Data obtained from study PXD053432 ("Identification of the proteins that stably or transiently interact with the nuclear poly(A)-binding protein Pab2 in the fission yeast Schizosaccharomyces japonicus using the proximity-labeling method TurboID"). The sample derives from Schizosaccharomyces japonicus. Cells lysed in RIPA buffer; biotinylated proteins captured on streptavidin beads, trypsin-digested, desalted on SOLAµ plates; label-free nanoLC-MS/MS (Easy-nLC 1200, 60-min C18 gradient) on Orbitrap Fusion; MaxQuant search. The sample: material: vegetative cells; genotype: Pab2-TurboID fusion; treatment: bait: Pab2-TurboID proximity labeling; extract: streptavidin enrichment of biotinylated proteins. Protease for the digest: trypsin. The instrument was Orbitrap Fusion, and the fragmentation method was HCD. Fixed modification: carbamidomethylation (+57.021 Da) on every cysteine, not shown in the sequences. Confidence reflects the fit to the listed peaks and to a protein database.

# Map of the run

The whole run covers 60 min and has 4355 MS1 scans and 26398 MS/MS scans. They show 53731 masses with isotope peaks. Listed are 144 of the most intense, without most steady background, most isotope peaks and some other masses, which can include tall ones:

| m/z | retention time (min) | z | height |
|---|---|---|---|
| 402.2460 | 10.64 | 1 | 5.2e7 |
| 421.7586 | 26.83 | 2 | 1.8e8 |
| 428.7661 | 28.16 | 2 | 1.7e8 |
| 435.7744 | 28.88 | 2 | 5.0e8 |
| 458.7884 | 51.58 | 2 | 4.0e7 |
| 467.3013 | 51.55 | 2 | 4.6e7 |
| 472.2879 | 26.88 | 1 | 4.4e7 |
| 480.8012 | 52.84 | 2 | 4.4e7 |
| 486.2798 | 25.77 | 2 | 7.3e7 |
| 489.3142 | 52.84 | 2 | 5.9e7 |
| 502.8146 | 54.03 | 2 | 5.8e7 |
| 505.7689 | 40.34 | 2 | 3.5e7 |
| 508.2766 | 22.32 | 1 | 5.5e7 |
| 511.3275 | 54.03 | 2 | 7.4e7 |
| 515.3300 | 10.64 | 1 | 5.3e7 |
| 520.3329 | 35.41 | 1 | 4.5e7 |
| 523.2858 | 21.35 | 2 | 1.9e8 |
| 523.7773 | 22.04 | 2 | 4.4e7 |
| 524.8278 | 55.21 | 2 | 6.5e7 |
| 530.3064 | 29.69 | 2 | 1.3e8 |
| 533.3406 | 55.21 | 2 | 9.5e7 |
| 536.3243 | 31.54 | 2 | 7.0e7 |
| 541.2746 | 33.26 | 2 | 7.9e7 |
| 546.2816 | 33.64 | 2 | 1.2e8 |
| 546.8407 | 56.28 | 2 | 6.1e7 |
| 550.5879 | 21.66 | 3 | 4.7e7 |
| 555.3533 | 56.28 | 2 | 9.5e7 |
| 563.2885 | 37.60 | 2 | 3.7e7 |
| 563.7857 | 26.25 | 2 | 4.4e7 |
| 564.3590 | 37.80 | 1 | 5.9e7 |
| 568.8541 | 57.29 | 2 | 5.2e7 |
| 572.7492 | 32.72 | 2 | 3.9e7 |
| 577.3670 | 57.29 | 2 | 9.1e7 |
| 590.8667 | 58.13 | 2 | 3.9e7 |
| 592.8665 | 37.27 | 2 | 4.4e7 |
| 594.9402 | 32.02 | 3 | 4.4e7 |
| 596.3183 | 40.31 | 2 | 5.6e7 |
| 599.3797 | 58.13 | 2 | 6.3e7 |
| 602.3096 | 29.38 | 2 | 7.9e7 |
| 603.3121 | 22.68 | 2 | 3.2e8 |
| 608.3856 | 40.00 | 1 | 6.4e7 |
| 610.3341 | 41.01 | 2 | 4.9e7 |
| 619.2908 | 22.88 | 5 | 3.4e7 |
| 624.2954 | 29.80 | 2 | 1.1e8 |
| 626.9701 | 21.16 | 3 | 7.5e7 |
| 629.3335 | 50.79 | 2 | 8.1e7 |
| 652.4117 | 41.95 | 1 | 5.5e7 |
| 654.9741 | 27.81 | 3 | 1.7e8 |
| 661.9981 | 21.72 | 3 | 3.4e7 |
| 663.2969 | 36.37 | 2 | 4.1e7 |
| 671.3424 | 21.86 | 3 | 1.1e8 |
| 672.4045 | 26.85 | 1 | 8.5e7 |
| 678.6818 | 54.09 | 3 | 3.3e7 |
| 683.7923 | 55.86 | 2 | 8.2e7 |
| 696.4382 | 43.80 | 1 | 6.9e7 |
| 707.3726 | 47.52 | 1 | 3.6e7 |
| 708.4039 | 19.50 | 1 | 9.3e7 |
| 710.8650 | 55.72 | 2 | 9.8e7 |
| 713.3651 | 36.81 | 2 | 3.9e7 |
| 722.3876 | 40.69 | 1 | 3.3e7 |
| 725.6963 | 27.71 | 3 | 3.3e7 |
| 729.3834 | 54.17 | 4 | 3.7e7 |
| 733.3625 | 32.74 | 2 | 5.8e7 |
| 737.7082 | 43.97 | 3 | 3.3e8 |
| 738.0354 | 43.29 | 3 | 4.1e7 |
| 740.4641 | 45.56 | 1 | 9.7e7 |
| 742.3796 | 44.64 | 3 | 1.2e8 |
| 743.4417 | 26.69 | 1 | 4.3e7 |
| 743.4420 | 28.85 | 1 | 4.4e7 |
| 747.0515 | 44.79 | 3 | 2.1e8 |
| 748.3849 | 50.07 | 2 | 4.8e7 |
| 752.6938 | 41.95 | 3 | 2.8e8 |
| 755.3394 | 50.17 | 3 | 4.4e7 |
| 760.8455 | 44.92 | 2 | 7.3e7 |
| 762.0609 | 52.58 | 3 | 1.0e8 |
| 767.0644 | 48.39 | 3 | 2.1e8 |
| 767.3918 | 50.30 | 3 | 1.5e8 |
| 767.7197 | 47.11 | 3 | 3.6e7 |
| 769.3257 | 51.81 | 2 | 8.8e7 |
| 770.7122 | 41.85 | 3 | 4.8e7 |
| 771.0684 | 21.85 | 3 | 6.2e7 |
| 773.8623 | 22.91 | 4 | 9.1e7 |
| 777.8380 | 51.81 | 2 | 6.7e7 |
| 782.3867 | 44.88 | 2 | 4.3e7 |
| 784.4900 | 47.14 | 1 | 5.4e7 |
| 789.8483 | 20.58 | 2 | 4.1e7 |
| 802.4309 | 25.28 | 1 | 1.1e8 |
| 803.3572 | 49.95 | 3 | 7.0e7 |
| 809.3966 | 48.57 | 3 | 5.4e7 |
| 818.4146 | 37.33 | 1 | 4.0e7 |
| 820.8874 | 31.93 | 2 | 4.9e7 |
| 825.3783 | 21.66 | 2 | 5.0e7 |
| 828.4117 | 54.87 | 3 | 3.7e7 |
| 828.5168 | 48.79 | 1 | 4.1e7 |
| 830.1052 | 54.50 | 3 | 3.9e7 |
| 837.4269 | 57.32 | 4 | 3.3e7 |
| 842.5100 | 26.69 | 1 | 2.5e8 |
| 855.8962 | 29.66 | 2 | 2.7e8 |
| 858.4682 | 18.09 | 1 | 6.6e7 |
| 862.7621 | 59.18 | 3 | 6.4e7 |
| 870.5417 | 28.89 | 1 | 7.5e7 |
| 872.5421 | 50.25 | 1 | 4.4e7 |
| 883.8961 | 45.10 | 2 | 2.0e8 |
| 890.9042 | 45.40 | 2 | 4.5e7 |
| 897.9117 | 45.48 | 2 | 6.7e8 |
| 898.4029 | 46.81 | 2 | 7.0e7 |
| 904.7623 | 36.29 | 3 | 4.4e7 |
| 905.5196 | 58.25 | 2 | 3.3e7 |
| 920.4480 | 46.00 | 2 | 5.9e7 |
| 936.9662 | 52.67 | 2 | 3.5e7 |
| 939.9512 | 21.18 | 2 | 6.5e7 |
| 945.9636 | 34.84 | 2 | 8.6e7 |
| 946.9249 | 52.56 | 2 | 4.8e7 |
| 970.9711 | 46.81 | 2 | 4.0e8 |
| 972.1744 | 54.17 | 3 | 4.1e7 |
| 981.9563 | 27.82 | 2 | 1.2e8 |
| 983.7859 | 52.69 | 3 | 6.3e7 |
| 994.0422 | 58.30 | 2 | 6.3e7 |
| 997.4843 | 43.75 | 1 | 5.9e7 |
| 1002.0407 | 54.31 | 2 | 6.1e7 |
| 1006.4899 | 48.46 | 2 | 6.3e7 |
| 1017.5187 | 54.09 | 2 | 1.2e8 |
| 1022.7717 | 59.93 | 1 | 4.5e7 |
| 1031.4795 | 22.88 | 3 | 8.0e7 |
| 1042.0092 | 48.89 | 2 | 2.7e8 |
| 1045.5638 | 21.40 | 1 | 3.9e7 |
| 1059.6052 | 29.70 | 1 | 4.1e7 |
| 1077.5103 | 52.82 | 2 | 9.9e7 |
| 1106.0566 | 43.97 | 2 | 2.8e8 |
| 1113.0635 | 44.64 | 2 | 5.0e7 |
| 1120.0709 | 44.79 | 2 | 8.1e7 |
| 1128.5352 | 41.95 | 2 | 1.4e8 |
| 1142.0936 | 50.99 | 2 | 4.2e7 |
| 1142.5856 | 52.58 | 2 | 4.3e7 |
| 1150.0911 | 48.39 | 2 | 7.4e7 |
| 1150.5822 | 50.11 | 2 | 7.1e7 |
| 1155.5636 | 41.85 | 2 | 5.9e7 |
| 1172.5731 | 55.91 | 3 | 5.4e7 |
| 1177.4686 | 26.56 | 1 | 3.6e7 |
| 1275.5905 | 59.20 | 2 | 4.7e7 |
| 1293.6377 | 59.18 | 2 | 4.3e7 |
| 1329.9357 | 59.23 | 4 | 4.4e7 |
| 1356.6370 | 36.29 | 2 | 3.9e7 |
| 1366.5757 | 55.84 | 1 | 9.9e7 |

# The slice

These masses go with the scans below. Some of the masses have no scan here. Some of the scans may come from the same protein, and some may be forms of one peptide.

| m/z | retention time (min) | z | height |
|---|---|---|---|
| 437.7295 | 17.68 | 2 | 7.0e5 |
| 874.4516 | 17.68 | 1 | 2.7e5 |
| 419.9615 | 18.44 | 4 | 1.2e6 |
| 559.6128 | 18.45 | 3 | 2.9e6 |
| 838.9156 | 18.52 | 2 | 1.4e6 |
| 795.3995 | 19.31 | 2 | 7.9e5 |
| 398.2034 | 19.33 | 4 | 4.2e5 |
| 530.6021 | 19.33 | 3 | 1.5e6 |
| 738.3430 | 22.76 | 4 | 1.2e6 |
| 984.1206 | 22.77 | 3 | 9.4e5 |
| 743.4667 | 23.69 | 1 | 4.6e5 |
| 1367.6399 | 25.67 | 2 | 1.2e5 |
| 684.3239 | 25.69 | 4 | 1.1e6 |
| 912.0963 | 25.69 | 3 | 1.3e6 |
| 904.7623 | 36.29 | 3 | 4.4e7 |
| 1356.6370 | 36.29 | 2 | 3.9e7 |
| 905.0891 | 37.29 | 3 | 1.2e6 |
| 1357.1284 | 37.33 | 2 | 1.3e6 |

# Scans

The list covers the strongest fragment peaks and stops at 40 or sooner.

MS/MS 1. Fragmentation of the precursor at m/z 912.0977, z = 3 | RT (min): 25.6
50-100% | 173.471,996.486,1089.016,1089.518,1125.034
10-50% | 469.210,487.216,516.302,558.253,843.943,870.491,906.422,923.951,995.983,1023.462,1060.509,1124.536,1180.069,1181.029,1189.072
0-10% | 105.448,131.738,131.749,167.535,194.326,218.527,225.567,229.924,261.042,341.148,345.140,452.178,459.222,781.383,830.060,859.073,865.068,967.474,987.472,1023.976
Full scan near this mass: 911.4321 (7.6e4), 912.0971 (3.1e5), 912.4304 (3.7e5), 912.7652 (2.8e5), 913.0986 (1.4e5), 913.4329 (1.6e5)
Top hit: AASEQAGEGSCPVATSSHHPEKPTSVL (90%)
Peak identities: 516.302 -> y5 | 870.491 -> y8 | 843.943 -> y16^2 | 923.951 -> y17^2 | 967.474 -> y18^2 | 995.983 -> y19^2 | 1060.509 -> y20^2 | 1089.016 -> y21^2 | 1124.536 -> y22^2 | 487.216 -> b5 | 558.253 -> b6 | 987.472 -> y19-NH3^2 | 341.148 -> b4-H2O | 459.222 -> a5 | 906.422 -> precursor-NH3^3 | 345.140 -> int(SEQ) | 996.486 -> y19^2 isotope | 1089.518 -> y21^2 isotope | 1125.034 -> y22^2 isotope

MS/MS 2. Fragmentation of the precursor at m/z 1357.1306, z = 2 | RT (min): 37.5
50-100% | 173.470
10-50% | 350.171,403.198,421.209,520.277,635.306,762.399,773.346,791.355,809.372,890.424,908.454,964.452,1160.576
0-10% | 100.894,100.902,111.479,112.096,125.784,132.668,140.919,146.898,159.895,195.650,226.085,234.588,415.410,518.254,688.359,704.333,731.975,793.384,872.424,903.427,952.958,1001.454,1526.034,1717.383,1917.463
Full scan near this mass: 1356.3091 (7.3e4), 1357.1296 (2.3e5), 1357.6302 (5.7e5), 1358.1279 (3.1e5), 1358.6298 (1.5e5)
Top hit: SYVAVDSSVPEGTTCPVSN[Deamidated]SSVENVK (85%)
Peak identities: 762.399 -> y7 | 964.452 -> y9 | 1160.576 -> y11 | 903.427 -> y17^2 | 952.958 -> y18^2 | 350.171 -> b3 | 421.209 -> b4 | 520.277 -> b5 | 635.306 -> b6 | 809.372 -> b8 | 403.198 -> b4-H2O | 704.333 -> b7-H2O | 791.355 -> b8-H2O | 890.424 -> b9-H2O

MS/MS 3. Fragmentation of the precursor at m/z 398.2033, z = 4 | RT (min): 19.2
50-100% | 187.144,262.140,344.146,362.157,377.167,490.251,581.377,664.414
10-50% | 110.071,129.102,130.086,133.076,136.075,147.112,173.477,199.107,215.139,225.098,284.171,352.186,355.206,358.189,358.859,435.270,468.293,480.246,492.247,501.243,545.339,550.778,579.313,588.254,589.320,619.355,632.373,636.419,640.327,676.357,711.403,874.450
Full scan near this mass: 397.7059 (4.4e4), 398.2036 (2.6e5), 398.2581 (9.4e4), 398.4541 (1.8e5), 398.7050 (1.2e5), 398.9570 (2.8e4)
Top hit: SHHPEKPTSVLDDK (99%)
Peak identities: 147.112 -> y1 | 262.140 -> y2 | 377.167 -> y3 | 490.251 -> y4 | 589.320 -> y5 | 676.357 -> y6 | 874.450 -> y8 | 225.098 -> b2 | 362.157 -> b3 | 588.254 -> b5 | 501.243 -> b9^2 | 550.778 -> b10^2 | 129.102 -> y1-H2O | 130.086 -> y1-NH3 | 344.146 -> b3-H2O | 199.107 -> int(PT) | 640.327 -> int(PEKPTS) | 110.071 -> imm(H)

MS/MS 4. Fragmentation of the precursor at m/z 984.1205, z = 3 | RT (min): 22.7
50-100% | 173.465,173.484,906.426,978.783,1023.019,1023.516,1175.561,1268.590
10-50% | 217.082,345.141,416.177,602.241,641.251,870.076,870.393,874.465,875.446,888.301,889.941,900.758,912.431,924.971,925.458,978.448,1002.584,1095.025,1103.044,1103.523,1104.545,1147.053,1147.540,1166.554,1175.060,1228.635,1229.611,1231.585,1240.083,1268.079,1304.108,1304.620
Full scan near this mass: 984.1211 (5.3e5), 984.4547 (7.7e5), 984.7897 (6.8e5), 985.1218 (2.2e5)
Top hit: SEQAGEGSCPVATSSHHPEKPTSVLDDK (90%)
Peak identities: 874.465 -> y8 | 1228.635 -> y11 | 924.971 -> y17^2 | 1023.019 -> y19^2 | 1103.044 -> y20^2 | 1175.060 -> y22^2 | 1268.079 -> y24^2 | 217.082 -> b2 | 345.141 -> b3 | 416.177 -> b4 | 602.241 -> b6 | 1166.554 -> y22-NH3^2 | 641.251 -> b7-H2O | 888.301 -> b9-H2O | 978.448 -> precursor-NH3^3 | 978.783 -> precursor-NH3^3 isotope | 1023.516 -> y19^2 isotope

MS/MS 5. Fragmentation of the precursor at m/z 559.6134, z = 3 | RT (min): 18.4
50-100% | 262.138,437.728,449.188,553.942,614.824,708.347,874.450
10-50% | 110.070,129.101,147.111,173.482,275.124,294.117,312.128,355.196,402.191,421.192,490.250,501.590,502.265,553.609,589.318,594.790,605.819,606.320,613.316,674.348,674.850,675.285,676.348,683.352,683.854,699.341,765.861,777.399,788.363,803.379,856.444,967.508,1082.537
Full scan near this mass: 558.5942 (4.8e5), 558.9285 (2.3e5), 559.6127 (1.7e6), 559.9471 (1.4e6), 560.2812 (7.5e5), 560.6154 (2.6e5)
Against scan 3, the neutral mass is about 87.03 Da heavier. Recurring here: scan 3's y1, y2, y4, y5, y6 and y8. Moved by the same mass: scan 3's b2 to 312.128 (b3 here), b3 to 449.188 (b4 here), b5 to 675.285 (b6 here).
Top hit: SSHHPEKPTSVLDDK (99%)
Peak identities: 147.111 -> y1 | 262.138 -> y2 | 490.250 -> y4 | 589.318 -> y5 | 676.348 -> y6 | 777.399 -> y7 | 874.450 -> y8 | 437.728 -> y8^2 | 614.824 -> y11^2 | 683.352 -> y12^2 | 501.590 -> y13^3 | 312.128 -> b3 | 449.188 -> b4 | 675.285 -> b6 | 803.379 -> b7 | 402.191 -> b7^2 | 708.347 -> b13^2 | 765.861 -> b14^2 | 129.101 -> y1-H2O | 856.444 -> y8-H2O | 605.819 -> y11-H2O^2 | 674.348 -> y12-H2O^2 | 294.117 -> b3-H2O | 699.341 -> b13-H2O^2 | 421.192 -> a4 | 553.609 -> precursor-H2O^3 | 275.124 -> int(HH) | 355.196 -> int(PEK) | 613.316 -> int(PTSVLD) | 110.070 -> imm(H) | 606.320 -> y11-H2O^2 isotope | 674.850 -> y12-H2O^2 isotope | 683.854 -> y12^2 isotope

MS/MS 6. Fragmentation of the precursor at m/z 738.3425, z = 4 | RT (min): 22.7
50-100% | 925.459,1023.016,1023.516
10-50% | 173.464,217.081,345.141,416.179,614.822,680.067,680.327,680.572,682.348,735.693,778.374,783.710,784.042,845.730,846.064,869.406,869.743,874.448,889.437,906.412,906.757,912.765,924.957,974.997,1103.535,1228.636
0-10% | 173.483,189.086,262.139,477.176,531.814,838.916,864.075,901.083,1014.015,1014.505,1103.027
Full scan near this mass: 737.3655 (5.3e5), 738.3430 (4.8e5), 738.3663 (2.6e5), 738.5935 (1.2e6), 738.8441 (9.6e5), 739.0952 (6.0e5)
Same neutral mass as scan 4, at another charge and at about the same time. Shared peaks include that scan's b2, b3, b4, y8, y11, y17^2, y19^2 and y20^2.
Top hit: SEQAGEGSCPVATSSHHPEKPTSVLDDK (90%)
Peak identities: 262.139 -> y2 | 189.086 -> y3^2 | 874.448 -> y8 | 1228.636 -> y11 | 614.822 -> y11^2 | 838.916 -> y15^2 | 889.437 -> y16^2 | 924.957 -> y17^2 | 1023.016 -> y19^2 | 682.348 -> y19^3 | 1103.027 -> y20^2 | 735.693 -> y20^3 | 783.710 -> y22^3 | 845.730 -> y24^3 | 869.406 -> y25^3 | 217.081 -> b2 | 345.141 -> b3 | 416.179 -> b4 | 1014.015 -> y19-H2O^2 | 1014.505 -> y19-NH3^2 | 784.042 -> y22^3 isotope | 846.064 -> y24^3 isotope | 869.743 -> y25^3 isotope | 925.459 -> y17^2 isotope | 1023.516 -> y19^2 isotope | 1103.535 -> y20^2 isotope

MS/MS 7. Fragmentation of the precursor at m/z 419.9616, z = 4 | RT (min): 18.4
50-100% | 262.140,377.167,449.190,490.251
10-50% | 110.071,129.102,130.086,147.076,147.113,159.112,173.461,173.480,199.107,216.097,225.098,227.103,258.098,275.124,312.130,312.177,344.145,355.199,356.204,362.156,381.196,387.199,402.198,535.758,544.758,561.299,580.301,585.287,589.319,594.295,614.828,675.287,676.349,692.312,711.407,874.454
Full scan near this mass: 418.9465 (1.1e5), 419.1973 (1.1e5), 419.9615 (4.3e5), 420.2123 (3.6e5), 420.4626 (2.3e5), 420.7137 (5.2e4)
The same neutral mass as scan 5, in a different charge state and at about the same time. Recurring here: scan 5's b7^2, y1, y2, y4, y5, y6, y8 and y11^2.
Top hit: SSHHPEKPTSVLDDK (99%)
Peak identities: 147.113 -> y1 | 262.140 -> y2 | 377.167 -> y3 | 490.251 -> y4 | 589.319 -> y5 | 676.349 -> y6 | 874.454 -> y8 | 614.828 -> y11^2 | 312.130 -> b3 | 449.190 -> b4 | 225.098 -> b4^2 | 675.287 -> b6 | 402.198 -> b7^2 | 544.758 -> b10^2 | 594.295 -> b11^2 | 129.102 -> y1-H2O | 130.086 -> y1-NH3 | 535.758 -> b10-H2O^2 | 585.287 -> b11-H2O^2 | 147.076 -> a2 | 199.107 -> int(PT) | 227.103 -> int(PE) | 275.124 -> int(HH) | 344.145 -> int(LDD) | 355.199 -> int(PEK) | 362.156 -> int(SHH) | 110.071 -> imm(H)

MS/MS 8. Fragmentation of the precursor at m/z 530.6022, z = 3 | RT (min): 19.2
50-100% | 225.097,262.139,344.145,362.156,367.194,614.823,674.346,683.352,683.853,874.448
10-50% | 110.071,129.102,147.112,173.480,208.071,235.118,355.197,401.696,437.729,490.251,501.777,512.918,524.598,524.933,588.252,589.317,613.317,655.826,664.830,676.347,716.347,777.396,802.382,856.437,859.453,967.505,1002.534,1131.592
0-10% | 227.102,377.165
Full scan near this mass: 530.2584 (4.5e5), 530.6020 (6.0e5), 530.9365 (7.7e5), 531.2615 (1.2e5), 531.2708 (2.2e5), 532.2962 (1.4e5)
The same neutral mass as scan 3, in a different charge state and at about the same time. The peaks in common include scan 3's b5, y1, y2, y3, y4, y5, y6 and y8.
Top hit: SHHPEKPTSVLDDK (99%)
Peak identities: 147.112 -> y1 | 262.139 -> y2 | 377.165 -> y3 | 490.251 -> y4 | 589.317 -> y5 | 676.347 -> y6 | 777.396 -> y7 | 874.448 -> y8 | 437.729 -> y8^2 | 1002.534 -> y9 | 501.777 -> y9^2 | 1131.592 -> y10 | 614.823 -> y11^2 | 683.352 -> y12^2 | 225.097 -> b2 | 362.156 -> b3 | 588.252 -> b5 | 716.347 -> b6 | 664.830 -> b12^2 | 129.102 -> y1-H2O | 856.437 -> y8-H2O | 674.346 -> y12-H2O^2 | 344.145 -> b3-H2O | 655.826 -> b12-H2O^2 | 524.598 -> precursor-H2O^3 | 227.102 -> int(PE) | 235.118 -> int(HP) | 355.197 -> int(PEK) | 613.317 -> int(PTSVLD) | 110.071 -> imm(H) | 524.933 -> precursor-H2O^3 isotope | 683.853 -> y12^2 isotope

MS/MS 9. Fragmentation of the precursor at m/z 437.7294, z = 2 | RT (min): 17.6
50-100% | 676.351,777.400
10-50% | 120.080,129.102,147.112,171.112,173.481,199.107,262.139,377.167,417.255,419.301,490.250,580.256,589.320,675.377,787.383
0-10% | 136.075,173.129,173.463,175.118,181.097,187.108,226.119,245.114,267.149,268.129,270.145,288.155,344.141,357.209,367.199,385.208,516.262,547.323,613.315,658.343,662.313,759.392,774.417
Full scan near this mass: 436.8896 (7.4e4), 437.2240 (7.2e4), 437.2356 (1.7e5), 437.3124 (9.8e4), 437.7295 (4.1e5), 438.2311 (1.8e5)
Relative to scan 3, this peptide measures about 715.34 Da lighter. The peaks in common include that scan's y1, y2, y3, y4, y5 and y6.
Top hit: PTSVLDDK (99%)
Peak identities: 147.112 -> y1 | 262.139 -> y2 | 377.167 -> y3 | 490.250 -> y4 | 589.320 -> y5 | 676.351 -> y6 | 777.400 -> y7 | 199.107 -> b2 | 385.208 -> b4 | 613.315 -> b6 | 129.102 -> y1-H2O | 245.114 -> y2-NH3 | 658.343 -> y6-H2O | 759.392 -> y7-H2O | 181.097 -> b2-H2O | 268.129 -> b3-H2O | 367.199 -> b4-H2O | 171.112 -> a2 | 187.108 -> int(SV) | 270.145 -> int(TSV-H2O) | 288.155 -> int(TSV)

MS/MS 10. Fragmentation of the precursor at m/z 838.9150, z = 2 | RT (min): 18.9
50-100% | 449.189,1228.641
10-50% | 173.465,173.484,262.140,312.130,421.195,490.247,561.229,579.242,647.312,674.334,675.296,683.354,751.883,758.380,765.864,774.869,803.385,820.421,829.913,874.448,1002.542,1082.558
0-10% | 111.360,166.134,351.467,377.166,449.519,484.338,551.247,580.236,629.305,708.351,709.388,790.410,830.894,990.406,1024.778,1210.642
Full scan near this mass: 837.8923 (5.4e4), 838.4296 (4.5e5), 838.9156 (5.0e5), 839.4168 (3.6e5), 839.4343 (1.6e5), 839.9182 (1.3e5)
Same neutral mass as scan 7, in a different charge state. Recurring here: scan 7's b3, b4, y2, y3, y4 and y8.
Top hit: SSHHPEKPTSVLDDK (99%)
Peak identities: 262.140 -> y2 | 377.166 -> y3 | 490.247 -> y4 | 874.448 -> y8 | 1002.542 -> y9 | 1228.641 -> y11 | 683.354 -> y12^2 | 751.883 -> y13^2 | 312.130 -> b3 | 449.189 -> b4 | 803.385 -> b7 | 708.351 -> b13^2 | 765.864 -> b14^2 | 1210.642 -> y11-H2O | 421.195 -> a4 | 829.913 -> precursor-H2O^2

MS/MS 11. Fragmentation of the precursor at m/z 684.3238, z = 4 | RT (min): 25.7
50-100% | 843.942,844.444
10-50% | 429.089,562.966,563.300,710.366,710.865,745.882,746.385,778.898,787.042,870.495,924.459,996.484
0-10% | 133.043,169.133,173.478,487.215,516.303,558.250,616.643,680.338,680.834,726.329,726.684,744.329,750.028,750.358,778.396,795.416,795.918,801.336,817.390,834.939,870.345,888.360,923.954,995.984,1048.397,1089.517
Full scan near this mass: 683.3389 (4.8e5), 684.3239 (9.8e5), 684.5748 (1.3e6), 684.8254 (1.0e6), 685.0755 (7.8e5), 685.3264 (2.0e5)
Same neutral mass as scan 1, in a different charge state and at about the same time. Shared peaks include scan 1's b5, b6, y5, y8, y16^2, y17^2 and y19^2.
Top hit: AASEQAGEGSCPVATSSHHPEKPTSVL (90%)
Peak identities: 516.303 -> y5 | 870.495 -> y8 | 710.366 -> y13^2 | 745.882 -> y14^2 | 795.416 -> y15^2 | 843.942 -> y16^2 | 562.966 -> y16^3 | 923.954 -> y17^2 | 995.984 -> y19^2 | 750.028 -> y22^3 | 487.215 -> b5 | 558.250 -> b6 | 801.336 -> b9 | 888.360 -> b10 | 1048.397 -> b11 | 834.939 -> y16-H2O^2 | 870.345 -> b10-H2O | 133.043 -> imm(C(cam)) | 563.300 -> y16^3 isotope | 710.865 -> y13^2 isotope | 746.385 -> y14^2 isotope | 750.358 -> y22^3 isotope | 795.918 -> y15^2 isotope | 844.444 -> y16^2 isotope | 924.459 -> y17^2 isotope | 996.484 -> y19^2 isotope

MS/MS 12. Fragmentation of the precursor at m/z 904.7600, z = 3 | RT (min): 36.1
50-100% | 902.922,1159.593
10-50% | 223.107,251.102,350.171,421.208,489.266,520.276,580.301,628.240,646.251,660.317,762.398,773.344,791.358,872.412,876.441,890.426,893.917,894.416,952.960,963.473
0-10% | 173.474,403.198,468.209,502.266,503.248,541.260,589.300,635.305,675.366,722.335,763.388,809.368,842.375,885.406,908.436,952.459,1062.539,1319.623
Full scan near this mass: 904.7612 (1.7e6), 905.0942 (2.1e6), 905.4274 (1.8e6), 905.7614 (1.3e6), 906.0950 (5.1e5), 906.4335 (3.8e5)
Against scan 2, this peptide measures about 0.99 Da lighter. Recurring here: that scan's b3, b4, b5, b6, b8 and y7. Moved by the same mass, divided by the ion's charge: that scan's y9 to 963.473, y11 to 1159.593, y17^2 to 902.922, y18^2 to 952.459.
Top hit: SYVAVDSSVPEGTTCPVSNSSVENVK (99%)
Peak identities: 489.266 -> y4 | 675.366 -> y6 | 762.398 -> y7 | 876.441 -> y8 | 963.473 -> y9 | 1062.539 -> y10 | 1159.593 -> y11 | 580.301 -> y11^2 | 1319.623 -> y12 | 660.317 -> y12^2 | 902.922 -> y17^2 | 952.459 -> y18^2 | 251.102 -> b2 | 350.171 -> b3 | 421.208 -> b4 | 520.276 -> b5 | 635.305 -> b6 | 722.335 -> b7 | 809.368 -> b8 | 908.436 -> b9 | 893.917 -> y17-H2O^2 | 894.416 -> y17-NH3^2 | 403.198 -> b4-H2O | 502.266 -> b5-H2O | 791.358 -> b8-H2O | 890.426 -> b9-H2O | 223.107 -> a2 | 646.251 -> int(PEGTTC) | 952.960 -> y18^2 isotope

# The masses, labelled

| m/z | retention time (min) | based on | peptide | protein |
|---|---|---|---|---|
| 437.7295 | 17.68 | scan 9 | PTSVLDDK | rtn1 |
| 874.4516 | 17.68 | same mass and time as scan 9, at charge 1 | PTSVLDDK | rtn1 |
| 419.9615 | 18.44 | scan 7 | SSHHPEKPTSVLDDK | rtn1 |
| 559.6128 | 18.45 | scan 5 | SSHHPEKPTSVLDDK | rtn1 |
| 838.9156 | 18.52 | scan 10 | SSHHPEKPTSVLDDK | rtn1 |
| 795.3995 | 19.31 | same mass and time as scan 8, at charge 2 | SHHPEKPTSVLDDK | rtn1 |
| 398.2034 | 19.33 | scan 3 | SHHPEKPTSVLDDK | rtn1 |
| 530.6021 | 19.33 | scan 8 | SHHPEKPTSVLDDK | rtn1 |
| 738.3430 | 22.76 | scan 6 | SEQAGEGSCPVATSSHHPEKPTSVLDDK | rtn1 |
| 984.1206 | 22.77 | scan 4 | SEQAGEGSCPVATSSHHPEKPTSVLDDK | rtn1 |
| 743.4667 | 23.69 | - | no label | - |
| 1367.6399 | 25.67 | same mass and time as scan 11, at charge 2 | AASEQAGEGSCPVATSSHHPEKPTSVL | rtn1 |
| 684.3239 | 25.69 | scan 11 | AASEQAGEGSCPVATSSHHPEKPTSVL | rtn1 |
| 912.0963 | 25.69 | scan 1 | AASEQAGEGSCPVATSSHHPEKPTSVL | rtn1 |
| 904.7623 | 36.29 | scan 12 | SYVAVDSSVPEGTTCPVSNSSVENVK | rtn1 |
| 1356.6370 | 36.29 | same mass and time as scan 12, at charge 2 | SYVAVDSSVPEGTTCPVSNSSVENVK | rtn1 |
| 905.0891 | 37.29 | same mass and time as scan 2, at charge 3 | SYVAVDSSVPEGTTCPVSN[Deamidated]SSVENVK | rtn1 |
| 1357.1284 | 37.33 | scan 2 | SYVAVDSSVPEGTTCPVSN[Deamidated]SSVENVK | rtn1 |

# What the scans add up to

- Scans 1, 2, 3, 4, 5, 6, 7, 8, 9, 10, 11 and 12: 6 peptides of Reticulon-like protein (rtn1, B6JZ25). These scans cover residues 79-134 of its 425 residues.